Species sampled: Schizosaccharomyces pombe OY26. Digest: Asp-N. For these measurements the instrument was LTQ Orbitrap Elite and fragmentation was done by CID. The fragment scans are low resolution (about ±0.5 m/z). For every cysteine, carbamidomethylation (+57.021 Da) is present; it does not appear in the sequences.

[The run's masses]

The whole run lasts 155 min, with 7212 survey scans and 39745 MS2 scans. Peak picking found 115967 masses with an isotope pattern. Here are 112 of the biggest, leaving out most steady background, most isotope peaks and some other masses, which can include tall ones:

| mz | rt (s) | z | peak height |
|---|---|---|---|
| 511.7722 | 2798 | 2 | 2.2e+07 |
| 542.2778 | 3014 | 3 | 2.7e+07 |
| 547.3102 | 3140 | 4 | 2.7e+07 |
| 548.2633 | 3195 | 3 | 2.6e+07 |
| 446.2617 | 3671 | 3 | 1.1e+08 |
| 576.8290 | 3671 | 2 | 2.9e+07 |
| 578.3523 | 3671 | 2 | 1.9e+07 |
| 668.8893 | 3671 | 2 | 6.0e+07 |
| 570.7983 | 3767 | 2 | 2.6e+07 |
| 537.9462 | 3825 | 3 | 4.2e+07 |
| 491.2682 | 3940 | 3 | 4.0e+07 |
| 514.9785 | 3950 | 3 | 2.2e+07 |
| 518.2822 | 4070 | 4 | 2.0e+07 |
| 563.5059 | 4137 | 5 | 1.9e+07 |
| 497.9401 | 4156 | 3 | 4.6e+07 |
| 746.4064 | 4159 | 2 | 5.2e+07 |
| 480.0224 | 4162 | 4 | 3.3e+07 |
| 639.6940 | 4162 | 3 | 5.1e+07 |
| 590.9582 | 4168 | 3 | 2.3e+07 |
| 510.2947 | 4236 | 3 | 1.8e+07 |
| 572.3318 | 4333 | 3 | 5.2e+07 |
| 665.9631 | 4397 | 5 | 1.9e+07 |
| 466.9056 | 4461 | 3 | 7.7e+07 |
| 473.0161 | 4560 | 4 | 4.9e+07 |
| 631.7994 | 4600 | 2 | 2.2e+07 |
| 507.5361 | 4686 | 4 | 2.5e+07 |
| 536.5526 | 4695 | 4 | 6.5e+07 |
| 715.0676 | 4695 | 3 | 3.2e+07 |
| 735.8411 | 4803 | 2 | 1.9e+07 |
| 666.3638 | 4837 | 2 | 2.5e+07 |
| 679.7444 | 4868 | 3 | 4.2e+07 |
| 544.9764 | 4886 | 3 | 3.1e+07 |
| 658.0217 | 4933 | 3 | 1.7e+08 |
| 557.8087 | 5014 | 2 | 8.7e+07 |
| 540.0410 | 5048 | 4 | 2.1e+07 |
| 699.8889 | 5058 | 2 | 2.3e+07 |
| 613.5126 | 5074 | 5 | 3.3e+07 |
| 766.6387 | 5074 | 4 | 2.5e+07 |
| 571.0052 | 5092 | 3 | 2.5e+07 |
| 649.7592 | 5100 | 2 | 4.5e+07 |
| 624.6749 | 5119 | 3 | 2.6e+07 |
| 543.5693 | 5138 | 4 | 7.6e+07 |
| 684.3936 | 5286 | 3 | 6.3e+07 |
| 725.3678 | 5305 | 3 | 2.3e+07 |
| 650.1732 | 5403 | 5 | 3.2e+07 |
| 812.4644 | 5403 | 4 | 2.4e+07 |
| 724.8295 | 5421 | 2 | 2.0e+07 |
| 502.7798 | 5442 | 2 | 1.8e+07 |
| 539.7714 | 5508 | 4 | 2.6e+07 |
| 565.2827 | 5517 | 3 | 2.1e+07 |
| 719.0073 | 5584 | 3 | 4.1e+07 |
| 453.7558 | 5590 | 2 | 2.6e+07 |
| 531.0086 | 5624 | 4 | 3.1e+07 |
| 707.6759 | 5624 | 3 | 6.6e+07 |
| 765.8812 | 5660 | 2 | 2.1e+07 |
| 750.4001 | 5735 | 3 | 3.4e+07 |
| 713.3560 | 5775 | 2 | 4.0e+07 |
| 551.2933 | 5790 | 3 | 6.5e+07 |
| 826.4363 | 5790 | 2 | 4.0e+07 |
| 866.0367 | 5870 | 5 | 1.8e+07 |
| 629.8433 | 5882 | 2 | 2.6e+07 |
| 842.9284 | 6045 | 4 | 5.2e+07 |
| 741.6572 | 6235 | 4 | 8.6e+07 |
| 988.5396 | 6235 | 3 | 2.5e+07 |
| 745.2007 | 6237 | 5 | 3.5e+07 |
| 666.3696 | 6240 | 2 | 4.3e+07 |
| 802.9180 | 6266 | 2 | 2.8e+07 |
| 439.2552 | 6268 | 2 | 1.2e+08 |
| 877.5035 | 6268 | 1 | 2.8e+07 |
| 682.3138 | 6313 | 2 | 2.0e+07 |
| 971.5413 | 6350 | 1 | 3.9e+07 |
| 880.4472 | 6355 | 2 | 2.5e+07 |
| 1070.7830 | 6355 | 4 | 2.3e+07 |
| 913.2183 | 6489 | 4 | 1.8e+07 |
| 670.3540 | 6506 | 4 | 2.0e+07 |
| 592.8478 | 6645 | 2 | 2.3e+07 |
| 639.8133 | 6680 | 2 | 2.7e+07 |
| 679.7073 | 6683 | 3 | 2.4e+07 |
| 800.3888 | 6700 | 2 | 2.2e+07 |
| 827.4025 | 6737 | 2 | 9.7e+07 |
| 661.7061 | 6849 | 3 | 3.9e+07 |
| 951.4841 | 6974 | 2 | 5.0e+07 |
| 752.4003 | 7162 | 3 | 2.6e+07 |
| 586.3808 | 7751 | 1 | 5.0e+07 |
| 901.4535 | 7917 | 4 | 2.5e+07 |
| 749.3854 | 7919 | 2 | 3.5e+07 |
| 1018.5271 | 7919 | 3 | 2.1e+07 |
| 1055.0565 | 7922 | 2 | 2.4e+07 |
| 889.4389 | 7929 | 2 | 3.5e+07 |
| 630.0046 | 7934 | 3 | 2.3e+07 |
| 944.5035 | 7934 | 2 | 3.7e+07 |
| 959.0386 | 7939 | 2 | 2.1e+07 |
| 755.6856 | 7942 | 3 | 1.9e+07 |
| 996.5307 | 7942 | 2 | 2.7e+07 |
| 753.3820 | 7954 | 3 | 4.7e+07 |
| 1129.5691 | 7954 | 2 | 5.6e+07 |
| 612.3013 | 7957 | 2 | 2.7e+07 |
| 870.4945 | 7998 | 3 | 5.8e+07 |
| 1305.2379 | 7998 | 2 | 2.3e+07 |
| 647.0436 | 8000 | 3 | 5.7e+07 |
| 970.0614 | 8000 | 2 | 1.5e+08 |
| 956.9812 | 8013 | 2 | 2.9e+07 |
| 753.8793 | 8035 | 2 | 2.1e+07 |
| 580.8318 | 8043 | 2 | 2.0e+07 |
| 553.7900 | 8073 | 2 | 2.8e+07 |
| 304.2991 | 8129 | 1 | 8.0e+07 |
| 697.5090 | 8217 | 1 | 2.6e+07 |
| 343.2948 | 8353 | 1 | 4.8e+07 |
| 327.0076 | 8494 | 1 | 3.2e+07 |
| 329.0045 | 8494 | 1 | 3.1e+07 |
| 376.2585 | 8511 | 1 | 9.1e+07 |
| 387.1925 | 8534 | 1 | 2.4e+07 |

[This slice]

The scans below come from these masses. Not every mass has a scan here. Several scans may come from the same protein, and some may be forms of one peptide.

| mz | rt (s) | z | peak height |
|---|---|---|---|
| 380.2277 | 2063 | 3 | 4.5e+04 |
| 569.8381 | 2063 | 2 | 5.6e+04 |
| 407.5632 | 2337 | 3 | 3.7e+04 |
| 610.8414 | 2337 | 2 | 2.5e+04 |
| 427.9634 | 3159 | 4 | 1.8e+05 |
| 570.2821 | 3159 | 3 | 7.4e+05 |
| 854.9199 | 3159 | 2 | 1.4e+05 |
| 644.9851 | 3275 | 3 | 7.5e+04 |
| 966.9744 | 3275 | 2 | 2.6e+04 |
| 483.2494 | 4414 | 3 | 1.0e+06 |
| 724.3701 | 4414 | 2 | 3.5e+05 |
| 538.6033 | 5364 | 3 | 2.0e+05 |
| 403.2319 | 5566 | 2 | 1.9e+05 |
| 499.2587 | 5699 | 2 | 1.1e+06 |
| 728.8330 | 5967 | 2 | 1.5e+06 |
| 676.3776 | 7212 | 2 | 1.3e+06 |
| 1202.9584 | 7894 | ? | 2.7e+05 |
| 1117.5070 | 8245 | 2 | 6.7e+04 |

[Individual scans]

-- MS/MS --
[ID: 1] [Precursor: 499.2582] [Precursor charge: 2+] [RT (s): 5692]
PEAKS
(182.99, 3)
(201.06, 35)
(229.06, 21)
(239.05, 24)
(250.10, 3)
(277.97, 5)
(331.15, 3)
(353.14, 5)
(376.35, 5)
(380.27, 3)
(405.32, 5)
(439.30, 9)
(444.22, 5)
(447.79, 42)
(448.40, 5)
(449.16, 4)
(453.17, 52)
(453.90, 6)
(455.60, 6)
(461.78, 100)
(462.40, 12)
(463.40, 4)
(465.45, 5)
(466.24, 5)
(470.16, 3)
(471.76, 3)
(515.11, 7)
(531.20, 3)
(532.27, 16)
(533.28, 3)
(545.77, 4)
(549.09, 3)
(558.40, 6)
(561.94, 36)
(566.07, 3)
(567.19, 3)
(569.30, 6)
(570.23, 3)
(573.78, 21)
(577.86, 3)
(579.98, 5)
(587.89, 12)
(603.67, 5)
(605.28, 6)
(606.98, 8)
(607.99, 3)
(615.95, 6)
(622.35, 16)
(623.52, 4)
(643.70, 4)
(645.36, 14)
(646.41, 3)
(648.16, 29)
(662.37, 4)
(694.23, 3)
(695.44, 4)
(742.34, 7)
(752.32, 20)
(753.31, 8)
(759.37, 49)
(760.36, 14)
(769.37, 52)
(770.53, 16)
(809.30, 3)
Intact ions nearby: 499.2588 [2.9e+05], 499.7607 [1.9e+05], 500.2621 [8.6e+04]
Rank 1: DLFRLNYG (prob. 99%)
Identified fragments:
  201.06 a2
  229.06 b2
  239.05 y2
  353.14 y3
  461.78 b7^2
  532.27 b4
  533.28 b4 isotope
  605.28 y5-NH3
  622.35 y5
  623.52 y5 isotope
  645.36 b5
  646.41 b5 isotope
  742.34 b6-NH3
  752.32 y6-NH3
  753.31 y6-NH3 isotope
  759.37 b6
  760.36 b6 isotope
  769.37 y6
  770.53 y6 isotope

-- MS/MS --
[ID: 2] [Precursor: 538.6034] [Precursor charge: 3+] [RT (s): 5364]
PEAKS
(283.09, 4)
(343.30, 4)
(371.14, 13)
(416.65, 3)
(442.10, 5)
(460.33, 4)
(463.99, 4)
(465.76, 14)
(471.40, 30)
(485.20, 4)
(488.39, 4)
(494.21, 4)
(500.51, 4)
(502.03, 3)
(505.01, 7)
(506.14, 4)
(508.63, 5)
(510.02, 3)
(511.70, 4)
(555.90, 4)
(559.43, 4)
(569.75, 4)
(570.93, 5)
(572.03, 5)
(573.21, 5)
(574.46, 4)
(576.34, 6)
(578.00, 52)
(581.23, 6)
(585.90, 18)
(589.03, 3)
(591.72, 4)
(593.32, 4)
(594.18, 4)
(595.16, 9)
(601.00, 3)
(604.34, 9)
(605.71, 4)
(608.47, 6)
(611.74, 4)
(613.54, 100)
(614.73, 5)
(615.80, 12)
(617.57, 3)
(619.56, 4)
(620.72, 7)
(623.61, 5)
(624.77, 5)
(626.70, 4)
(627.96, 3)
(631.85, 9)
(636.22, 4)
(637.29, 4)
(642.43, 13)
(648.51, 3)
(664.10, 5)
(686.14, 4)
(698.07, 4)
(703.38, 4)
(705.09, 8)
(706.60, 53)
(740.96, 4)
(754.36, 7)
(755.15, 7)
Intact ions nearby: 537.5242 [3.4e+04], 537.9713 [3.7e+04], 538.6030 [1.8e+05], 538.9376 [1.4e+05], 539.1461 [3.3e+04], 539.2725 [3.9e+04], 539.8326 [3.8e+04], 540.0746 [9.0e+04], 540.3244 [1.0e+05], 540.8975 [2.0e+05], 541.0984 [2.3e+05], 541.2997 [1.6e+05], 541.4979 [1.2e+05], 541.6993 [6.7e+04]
Rank 1: DSWALNEFVKYNK (prob. 85%); or something else (prob. 15%)
Identified fragments:
  371.14 b3-H2O
  471.40 y11^3
  573.21 b5
  578.00 y9^2
  604.34 y10-H2O^2
  613.54 y10^2
  706.60 y11^2

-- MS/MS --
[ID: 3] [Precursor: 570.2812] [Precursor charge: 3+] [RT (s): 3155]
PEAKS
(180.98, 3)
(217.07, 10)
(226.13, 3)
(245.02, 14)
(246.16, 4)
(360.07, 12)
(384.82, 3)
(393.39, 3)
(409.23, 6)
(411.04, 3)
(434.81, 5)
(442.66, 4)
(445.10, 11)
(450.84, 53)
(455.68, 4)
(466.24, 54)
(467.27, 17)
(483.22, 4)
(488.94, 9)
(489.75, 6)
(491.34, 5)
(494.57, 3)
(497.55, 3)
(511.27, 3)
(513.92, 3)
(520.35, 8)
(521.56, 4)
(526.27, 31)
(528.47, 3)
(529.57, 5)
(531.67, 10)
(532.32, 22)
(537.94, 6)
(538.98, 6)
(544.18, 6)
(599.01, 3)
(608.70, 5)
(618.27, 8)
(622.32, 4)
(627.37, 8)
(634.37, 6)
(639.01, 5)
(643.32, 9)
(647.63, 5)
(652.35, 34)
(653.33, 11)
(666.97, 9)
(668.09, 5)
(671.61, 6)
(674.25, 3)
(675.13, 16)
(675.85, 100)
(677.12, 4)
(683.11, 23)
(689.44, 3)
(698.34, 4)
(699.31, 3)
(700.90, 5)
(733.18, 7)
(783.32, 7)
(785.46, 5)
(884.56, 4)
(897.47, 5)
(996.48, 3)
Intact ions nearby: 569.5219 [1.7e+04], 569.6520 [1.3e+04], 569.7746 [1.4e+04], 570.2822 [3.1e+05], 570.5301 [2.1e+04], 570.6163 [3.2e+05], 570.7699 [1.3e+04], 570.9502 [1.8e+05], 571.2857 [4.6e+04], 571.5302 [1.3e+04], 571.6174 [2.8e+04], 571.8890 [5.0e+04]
Rank 1: DEDPKKVNMSVGAYR (prob. 99%)
Identified fragments:
  217.07 a2
  245.02 b2
  360.07 b3
  409.23 y3
  450.84 y12^3
  466.24 y4
  467.27 y4 isotope
  488.94 y13^3
  520.35 b9-H2O^2
  532.32 y14^3
  622.32 b11^2
  634.37 y6-H2O
  652.35 y6
  653.33 y6 isotope
  675.85 y12^2
  783.32 y7
  897.47 y8
  996.48 y9

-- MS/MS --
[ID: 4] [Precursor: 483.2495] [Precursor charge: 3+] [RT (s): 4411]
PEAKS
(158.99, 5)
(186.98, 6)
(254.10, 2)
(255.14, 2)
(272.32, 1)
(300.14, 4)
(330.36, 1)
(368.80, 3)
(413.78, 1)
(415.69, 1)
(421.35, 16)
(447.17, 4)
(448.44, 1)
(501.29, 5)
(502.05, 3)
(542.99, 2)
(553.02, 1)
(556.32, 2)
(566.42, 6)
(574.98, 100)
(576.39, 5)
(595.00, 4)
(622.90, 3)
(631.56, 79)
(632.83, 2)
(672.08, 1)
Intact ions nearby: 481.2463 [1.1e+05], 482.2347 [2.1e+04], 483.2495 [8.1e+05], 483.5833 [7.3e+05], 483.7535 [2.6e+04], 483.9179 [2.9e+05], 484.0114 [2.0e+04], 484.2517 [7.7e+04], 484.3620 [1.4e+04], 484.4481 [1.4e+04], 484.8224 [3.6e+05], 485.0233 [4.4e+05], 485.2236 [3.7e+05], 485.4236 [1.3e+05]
Rank 1: DAIFKLNAQYHQ (prob. 90%)
Identified fragments:
  158.99 a2
  186.98 b2
  300.14 b3
  421.35 y10^3
  574.98 y9^2
  631.56 y10^2

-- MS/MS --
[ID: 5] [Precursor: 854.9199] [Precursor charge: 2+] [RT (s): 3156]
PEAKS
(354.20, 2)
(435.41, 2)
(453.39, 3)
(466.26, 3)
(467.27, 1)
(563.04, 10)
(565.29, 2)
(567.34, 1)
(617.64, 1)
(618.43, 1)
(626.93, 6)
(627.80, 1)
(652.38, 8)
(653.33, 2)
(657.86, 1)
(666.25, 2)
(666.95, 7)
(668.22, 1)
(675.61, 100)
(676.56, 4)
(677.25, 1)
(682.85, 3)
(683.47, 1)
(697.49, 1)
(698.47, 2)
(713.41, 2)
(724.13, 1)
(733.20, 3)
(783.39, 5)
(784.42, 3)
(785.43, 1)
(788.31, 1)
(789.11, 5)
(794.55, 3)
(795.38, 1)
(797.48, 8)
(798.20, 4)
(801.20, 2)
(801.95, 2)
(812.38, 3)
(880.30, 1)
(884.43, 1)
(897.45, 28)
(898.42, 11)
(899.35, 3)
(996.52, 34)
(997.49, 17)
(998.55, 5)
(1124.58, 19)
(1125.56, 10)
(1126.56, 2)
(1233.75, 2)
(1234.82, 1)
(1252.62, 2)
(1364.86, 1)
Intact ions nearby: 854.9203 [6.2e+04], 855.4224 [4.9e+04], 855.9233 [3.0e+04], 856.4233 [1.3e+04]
Same neutral mass as scan 3, in a different charge state and at about the same time. Shared peaks include scan 3's y4, y6, y7, y8, y9 and y12^2.
Rank 1: DEDPKKVNMSVGAYR (prob. 99%)
Identified fragments:
  466.26 y4
  467.27 y4 isotope
  563.04 y10^2
  565.29 y5
  626.93 y11^2
  652.38 y6
  653.33 y6 isotope
  675.61 y12^2
  783.39 y7
  794.55 b7-H2O
  797.48 y14^2
  812.38 b7
  897.45 y8
  898.42 y8 isotope
  996.52 y9
  997.49 y9 isotope
  1124.58 y10
  1125.56 y10 isotope

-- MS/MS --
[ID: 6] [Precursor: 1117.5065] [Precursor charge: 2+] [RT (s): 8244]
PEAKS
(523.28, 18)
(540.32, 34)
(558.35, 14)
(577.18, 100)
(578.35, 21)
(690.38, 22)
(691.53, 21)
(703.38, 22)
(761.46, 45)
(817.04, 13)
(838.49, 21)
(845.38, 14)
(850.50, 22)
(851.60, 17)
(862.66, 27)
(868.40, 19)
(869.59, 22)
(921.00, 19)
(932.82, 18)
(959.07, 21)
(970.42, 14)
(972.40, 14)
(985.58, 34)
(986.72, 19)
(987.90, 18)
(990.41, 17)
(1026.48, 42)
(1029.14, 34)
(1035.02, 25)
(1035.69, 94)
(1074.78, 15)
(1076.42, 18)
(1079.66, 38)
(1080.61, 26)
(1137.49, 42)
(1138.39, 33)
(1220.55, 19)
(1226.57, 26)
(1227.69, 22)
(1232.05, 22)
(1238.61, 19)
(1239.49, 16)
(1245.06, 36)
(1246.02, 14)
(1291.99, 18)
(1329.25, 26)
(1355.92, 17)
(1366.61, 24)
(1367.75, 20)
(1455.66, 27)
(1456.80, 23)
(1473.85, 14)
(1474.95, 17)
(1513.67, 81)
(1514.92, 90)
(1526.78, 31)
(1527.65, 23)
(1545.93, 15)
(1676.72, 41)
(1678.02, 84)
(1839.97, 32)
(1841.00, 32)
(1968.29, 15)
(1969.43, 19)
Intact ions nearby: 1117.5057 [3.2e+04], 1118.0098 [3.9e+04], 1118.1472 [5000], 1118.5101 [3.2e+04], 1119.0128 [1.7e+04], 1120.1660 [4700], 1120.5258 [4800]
Rank 1: (ac)-ADYNALATQFTQFYYQTF (prob. 99%)
Identified fragments:
  558.35 y4
  577.18 b5
  578.35 b5 isotope
  690.38 b6
  703.38 y5-H2O
  761.46 b7
  845.38 b8-NH3
  868.40 y6
  972.40 b9-H2O
  990.41 b9
  1137.49 b10
  1138.39 b10 isotope
  1220.55 b11-H2O
  1226.57 y9-H2O
  1227.69 y9-H2O isotope
  1238.61 b11
  1239.49 b11 isotope
  1366.61 b12
  1367.75 b12 isotope
  1455.66 y11-H2O
  1456.80 y11-H2O isotope
  1513.67 b13
  1676.72 b14
  1839.97 b15
  1841.00 b15 isotope

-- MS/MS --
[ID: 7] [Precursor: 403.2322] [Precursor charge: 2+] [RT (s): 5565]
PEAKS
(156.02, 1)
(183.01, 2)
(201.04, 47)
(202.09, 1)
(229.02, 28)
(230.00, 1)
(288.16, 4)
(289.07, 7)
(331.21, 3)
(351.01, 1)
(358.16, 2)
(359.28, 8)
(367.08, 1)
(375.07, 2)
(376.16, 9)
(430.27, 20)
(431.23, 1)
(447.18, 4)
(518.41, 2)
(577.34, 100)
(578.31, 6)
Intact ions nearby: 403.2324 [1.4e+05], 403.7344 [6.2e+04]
Rank 1: DIFAALR (prob. 99%)
Identified fragments:
  201.04 a2
  229.02 b2
  288.16 y2
  289.07 y5^2
  358.16 b3-H2O
  359.28 y3
  376.16 b3
  430.27 y4
  431.23 y4 isotope
  447.18 b4
  577.34 y5
  578.31 y5 isotope

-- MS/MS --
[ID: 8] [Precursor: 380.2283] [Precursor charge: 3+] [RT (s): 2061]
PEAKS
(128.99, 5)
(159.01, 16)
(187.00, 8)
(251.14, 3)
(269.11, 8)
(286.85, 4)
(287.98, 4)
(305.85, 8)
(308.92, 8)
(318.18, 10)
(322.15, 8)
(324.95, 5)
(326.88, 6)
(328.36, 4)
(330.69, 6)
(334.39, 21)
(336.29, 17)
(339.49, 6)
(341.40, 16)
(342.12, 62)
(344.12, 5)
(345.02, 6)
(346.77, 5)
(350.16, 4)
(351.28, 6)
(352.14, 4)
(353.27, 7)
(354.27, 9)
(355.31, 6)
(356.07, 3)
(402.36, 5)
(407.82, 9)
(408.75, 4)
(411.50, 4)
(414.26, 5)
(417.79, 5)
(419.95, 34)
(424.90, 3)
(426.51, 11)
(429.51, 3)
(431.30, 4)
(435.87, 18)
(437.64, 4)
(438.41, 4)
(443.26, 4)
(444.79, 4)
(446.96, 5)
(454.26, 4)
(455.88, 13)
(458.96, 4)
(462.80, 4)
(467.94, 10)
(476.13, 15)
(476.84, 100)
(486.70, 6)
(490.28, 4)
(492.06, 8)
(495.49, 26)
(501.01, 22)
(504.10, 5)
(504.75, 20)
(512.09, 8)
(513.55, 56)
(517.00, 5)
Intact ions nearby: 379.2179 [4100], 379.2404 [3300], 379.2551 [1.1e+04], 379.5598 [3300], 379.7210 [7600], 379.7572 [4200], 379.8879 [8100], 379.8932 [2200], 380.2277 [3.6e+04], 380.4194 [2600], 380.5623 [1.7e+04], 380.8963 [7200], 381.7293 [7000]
Rank 1: DATKGLRKHL (prob. 99%)
Identified fragments:
  159.01 a2
  187.00 b2
  269.11 y2
  342.12 y9^3
  426.51 y7^2
  435.87 b8^2
  476.84 y8^2
  495.49 b9-H2O^2
  504.75 b9^2

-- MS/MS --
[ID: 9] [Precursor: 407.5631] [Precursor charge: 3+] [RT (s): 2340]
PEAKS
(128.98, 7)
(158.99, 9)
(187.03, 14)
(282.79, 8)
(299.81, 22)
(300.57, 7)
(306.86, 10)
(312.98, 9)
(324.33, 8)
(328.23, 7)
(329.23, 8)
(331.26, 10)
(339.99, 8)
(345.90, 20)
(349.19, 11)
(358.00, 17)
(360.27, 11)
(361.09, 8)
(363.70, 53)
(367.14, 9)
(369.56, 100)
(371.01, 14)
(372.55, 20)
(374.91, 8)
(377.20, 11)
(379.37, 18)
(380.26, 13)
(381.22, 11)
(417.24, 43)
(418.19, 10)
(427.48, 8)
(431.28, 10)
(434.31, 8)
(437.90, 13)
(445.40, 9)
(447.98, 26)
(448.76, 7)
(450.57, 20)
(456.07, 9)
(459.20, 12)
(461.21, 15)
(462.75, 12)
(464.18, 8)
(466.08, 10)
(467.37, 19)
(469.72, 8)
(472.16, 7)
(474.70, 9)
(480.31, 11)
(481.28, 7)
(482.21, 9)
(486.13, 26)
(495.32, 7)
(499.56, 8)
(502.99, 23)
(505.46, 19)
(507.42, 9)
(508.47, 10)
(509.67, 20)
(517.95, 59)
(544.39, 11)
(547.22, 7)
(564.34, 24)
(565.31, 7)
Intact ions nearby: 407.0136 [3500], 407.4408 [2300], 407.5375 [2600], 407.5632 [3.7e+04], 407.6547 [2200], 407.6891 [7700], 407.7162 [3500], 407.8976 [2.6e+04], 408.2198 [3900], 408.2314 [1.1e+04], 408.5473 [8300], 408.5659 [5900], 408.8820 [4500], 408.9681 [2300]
Rank 1: DATKKIFGARN (prob. 99%)
Identified fragments:
  187.03 b2
  282.79 y5^2
  329.23 b6^2
  360.27 y3
  363.70 b10^3
  369.56 y10^3
  417.24 y4
  418.19 y4 isotope
  431.28 b8^2
  517.95 y9^2
  564.34 y5
  565.31 y5 isotope

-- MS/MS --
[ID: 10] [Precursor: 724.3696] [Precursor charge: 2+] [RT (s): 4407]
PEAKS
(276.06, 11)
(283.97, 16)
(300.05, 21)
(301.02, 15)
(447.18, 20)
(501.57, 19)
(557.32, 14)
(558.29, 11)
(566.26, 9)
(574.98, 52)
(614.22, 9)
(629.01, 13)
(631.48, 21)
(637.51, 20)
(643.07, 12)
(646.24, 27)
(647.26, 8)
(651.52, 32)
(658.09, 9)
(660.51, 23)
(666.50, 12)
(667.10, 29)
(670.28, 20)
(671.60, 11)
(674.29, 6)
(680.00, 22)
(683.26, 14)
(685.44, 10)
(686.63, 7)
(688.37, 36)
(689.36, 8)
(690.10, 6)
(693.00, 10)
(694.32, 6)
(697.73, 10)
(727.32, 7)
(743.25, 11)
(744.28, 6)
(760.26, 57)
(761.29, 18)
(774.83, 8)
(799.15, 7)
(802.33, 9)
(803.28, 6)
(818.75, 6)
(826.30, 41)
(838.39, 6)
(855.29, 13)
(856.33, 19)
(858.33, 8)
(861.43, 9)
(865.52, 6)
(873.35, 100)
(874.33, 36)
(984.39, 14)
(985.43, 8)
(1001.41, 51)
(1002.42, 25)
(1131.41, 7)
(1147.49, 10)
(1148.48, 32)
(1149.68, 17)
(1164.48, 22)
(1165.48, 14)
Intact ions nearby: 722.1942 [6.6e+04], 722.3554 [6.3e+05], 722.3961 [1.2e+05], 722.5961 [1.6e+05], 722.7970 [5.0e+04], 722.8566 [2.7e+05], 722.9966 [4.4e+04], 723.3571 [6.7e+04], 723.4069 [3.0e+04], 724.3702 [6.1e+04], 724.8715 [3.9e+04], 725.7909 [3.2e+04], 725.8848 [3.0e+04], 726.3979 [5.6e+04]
Rank 1: DAIFKLNAQYHQ (prob. 99%)
Identified fragments:
  283.97 y2
  300.05 b3
  447.18 y3 or b4
  574.98 y9^2 or y4
  631.48 y10^2
  646.24 y5
  647.26 y5 isotope
  651.52 b11^2
  670.28 b6-H2O
  688.37 b6
  689.36 b6 isotope
  743.25 y6-NH3
  744.28 y6-NH3 isotope
  760.26 y6
  761.29 y6 isotope
  802.33 b7
  855.29 b8-H2O or y7-H2O
  856.33 b8-NH3 or y7-NH3
  873.35 y7
  874.33 y7 isotope
  984.39 b9-NH3 or y8-NH3
  1001.41 y8
  1002.42 y8 isotope
  1131.41 y9-NH3
  1147.49 b10-NH3
  1148.48 y9
  1149.68 y9 isotope
  1164.48 b10
  1165.48 b10 isotope

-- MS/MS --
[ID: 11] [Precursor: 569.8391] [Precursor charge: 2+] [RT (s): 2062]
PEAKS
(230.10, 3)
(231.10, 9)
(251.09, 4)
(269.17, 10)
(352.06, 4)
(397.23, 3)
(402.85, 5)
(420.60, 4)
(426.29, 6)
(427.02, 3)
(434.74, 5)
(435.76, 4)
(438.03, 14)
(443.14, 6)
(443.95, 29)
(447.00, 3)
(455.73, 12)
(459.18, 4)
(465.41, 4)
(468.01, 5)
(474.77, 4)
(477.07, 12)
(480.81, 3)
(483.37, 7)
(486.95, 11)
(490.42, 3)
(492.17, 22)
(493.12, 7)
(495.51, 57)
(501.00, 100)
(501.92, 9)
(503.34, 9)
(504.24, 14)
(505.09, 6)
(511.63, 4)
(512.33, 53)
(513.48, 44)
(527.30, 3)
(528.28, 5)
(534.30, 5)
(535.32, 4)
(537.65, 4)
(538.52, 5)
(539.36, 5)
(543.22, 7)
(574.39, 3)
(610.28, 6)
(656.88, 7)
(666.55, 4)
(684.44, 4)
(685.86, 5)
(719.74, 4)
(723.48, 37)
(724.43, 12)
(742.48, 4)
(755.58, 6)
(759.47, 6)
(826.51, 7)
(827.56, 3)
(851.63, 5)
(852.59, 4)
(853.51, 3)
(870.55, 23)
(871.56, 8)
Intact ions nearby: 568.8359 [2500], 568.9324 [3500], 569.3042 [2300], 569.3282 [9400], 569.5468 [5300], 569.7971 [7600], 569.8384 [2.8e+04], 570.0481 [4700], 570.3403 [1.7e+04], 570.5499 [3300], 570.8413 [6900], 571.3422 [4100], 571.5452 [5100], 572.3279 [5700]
Rank 1: DATKGLRKHL (prob. 99%)
Identified fragments:
  269.17 y2
  397.23 y3
  477.07 y8^2
  503.34 y9-H2O^2
  512.33 y9^2
  666.55 y5
  723.48 y6
  742.48 b7
  851.63 y7
  870.55 b8
  871.56 b8 isotope

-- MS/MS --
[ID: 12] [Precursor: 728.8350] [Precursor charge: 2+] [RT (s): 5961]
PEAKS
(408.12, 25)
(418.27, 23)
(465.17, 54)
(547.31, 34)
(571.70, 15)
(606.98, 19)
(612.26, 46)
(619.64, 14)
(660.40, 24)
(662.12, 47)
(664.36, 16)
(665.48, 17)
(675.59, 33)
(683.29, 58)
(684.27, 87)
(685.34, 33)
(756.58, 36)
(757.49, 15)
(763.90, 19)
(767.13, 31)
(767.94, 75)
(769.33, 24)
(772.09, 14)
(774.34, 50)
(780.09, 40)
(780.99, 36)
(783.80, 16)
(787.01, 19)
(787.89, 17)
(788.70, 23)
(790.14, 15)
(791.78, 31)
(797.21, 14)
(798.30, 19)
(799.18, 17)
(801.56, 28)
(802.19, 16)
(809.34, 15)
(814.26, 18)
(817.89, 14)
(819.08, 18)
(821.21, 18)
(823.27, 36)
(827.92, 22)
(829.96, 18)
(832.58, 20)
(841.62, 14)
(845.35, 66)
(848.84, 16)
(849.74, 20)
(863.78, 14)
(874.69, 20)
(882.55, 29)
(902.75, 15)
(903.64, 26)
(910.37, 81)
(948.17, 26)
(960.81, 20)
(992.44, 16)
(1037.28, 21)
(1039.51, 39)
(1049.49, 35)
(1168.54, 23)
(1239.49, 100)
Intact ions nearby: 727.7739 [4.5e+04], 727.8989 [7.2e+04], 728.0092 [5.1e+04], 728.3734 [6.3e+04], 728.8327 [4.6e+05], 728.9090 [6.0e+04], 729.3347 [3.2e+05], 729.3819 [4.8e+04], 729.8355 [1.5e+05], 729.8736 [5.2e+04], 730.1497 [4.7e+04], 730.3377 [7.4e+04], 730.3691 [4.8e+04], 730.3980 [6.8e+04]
Rank 1: (ac)-SDYGFANIEEAKA (prob. 99%)
Identified fragments:
  408.12 b3
  418.27 y4
  465.17 b4
  547.31 y5
  606.98 y11^2
  612.26 b5
  660.40 y6
  664.36 y12^2
  683.29 b6
  684.27 b12^2
  769.33 a7
  774.34 y7
  797.21 b7
  845.35 y8
  910.37 b8
  992.44 y9
  1039.51 b9
  1049.49 y10
  1168.54 b10
  1239.49 b11

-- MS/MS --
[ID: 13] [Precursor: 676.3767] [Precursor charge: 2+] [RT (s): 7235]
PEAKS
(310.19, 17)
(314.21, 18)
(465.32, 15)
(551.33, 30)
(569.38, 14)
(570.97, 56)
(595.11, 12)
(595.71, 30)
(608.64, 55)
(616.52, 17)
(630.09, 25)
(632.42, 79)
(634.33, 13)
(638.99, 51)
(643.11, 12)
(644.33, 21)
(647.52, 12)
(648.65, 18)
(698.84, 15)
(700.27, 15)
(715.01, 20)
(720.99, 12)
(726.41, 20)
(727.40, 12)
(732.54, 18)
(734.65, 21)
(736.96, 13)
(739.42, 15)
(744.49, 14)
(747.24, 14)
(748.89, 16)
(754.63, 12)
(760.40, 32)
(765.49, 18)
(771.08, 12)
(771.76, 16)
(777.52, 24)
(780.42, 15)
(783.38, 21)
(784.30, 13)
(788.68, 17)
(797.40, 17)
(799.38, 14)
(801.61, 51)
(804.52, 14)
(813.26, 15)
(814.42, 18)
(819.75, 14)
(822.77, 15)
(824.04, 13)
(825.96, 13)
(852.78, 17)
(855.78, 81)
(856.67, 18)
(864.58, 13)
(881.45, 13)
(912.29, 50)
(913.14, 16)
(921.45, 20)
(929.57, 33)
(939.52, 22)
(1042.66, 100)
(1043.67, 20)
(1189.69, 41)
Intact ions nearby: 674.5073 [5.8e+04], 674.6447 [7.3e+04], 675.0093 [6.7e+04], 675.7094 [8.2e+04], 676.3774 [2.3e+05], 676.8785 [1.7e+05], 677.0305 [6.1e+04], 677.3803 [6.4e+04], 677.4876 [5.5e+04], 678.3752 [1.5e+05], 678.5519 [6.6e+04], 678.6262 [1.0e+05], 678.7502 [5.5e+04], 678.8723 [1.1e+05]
Rank 1: DVVVSSLTKIFSG (prob. 99%)
Identified fragments:
  310.19 y3
  314.21 b3
  551.33 y5
  569.38 y11^2 or b6-H2O
  638.99 b12^2
  765.49 y7
  783.38 b8-H2O
  784.30 b8-H2O isotope
  801.61 b8
  929.57 b9
  939.52 y9
  1042.66 b10
  1043.67 b10 isotope
  1189.69 b11

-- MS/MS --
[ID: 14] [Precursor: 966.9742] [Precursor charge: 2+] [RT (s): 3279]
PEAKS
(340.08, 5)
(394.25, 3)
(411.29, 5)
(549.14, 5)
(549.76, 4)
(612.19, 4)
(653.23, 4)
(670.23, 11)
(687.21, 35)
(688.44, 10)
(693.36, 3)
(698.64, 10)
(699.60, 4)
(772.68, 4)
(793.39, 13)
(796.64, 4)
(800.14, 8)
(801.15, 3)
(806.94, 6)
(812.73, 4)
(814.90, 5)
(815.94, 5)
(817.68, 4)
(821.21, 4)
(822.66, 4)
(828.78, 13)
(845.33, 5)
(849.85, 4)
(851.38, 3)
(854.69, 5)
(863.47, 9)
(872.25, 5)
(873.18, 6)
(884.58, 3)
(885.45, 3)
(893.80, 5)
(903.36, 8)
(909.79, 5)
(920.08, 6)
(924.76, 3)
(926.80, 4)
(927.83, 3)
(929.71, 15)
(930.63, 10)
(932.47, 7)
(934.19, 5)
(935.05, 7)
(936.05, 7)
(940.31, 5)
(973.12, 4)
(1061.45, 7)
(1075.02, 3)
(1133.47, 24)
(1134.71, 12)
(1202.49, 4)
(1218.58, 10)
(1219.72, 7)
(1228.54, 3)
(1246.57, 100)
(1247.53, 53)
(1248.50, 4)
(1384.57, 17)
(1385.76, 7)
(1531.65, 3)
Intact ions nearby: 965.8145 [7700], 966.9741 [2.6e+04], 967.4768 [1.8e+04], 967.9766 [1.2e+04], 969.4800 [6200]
Rank 1: GKSEFPTRTEIPNQASNG (prob. 99%)
Identified fragments:
  549.14 b5
  670.23 y7-NH3
  687.21 y7
  793.39 b14^2
  800.14 y8
  801.15 y8 isotope
  828.78 b15^2
  863.47 b16-H2O^2
  885.45 b8-H2O
  903.36 b8
  929.71 b17^2 or y17-H2O^2
  1133.47 b10
  1218.58 a11
  1228.54 b11-H2O
  1246.57 b11
  1247.53 b11 isotope
  1384.57 y13
  1385.76 y13 isotope
  1531.65 y14

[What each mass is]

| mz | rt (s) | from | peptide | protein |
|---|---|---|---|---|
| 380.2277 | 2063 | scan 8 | DATKGLRKHL | SPBC15D4.09c |
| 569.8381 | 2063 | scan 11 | DATKGLRKHL | SPBC15D4.09c |
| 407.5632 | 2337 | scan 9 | DATKKIFGARN | slm1 |
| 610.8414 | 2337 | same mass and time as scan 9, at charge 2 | DATKKIFGARN | slm1 |
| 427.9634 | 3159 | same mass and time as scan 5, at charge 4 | DEDPKKVNMSVGAYR | aat2 |
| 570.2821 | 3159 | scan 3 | DEDPKKVNMSVGAYR | aat2 |
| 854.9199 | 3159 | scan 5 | DEDPKKVNMSVGAYR | aat2 |
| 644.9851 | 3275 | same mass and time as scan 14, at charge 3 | GKSEFPTRTEIPNQASNG | slm1 |
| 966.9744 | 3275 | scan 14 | GKSEFPTRTEIPNQASNG | slm1 |
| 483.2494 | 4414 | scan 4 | DAIFKLNAQYHQ | aat2 |
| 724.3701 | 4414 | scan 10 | DAIFKLNAQYHQ | aat2 |
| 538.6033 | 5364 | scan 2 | DSWALNEFVKYNK | aat2 |
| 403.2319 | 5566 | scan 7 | DIFAALR | slm1 |
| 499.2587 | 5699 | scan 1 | DLFRLNYG | ntf2 |
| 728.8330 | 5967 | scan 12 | (ac)-SDYGFANIEEAKA | aat2 |
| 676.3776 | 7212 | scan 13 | DVVVSSLTKIFSG | SPBC15D4.09c |
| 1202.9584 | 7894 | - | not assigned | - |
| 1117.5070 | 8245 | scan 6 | (ac)-ADYNALATQFTQFYYQTF | ntf2 |

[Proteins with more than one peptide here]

- Scans 1 and 6: 2 peptides of Nuclear transport factor 2 (ntf2, Q10100). These scans cover residues 2-19 and 116-123 of its 123 residues.
- Scans 2, 3, 4, 5, 10 and 12: 4 peptides of Aspartate aminotransferase, cytoplasmic (aat2, O42652). These scans cover residues 2-41 and 233-245 of its 409 residues.
- Scans 7, 9 and 14: 3 peptides of Cytoskeletal signaling protein slm1 (slm1, O94447). These scans cover residues 5-22, 94-100 and 371-381 of its 498 residues.
- Scans 8, 11 and 13: 2 peptides of Probable cystathionine gamma-synthase (SPBC15D4.09c, O74314). These scans cover residues 118-127 and 419-431 of its 610 residues.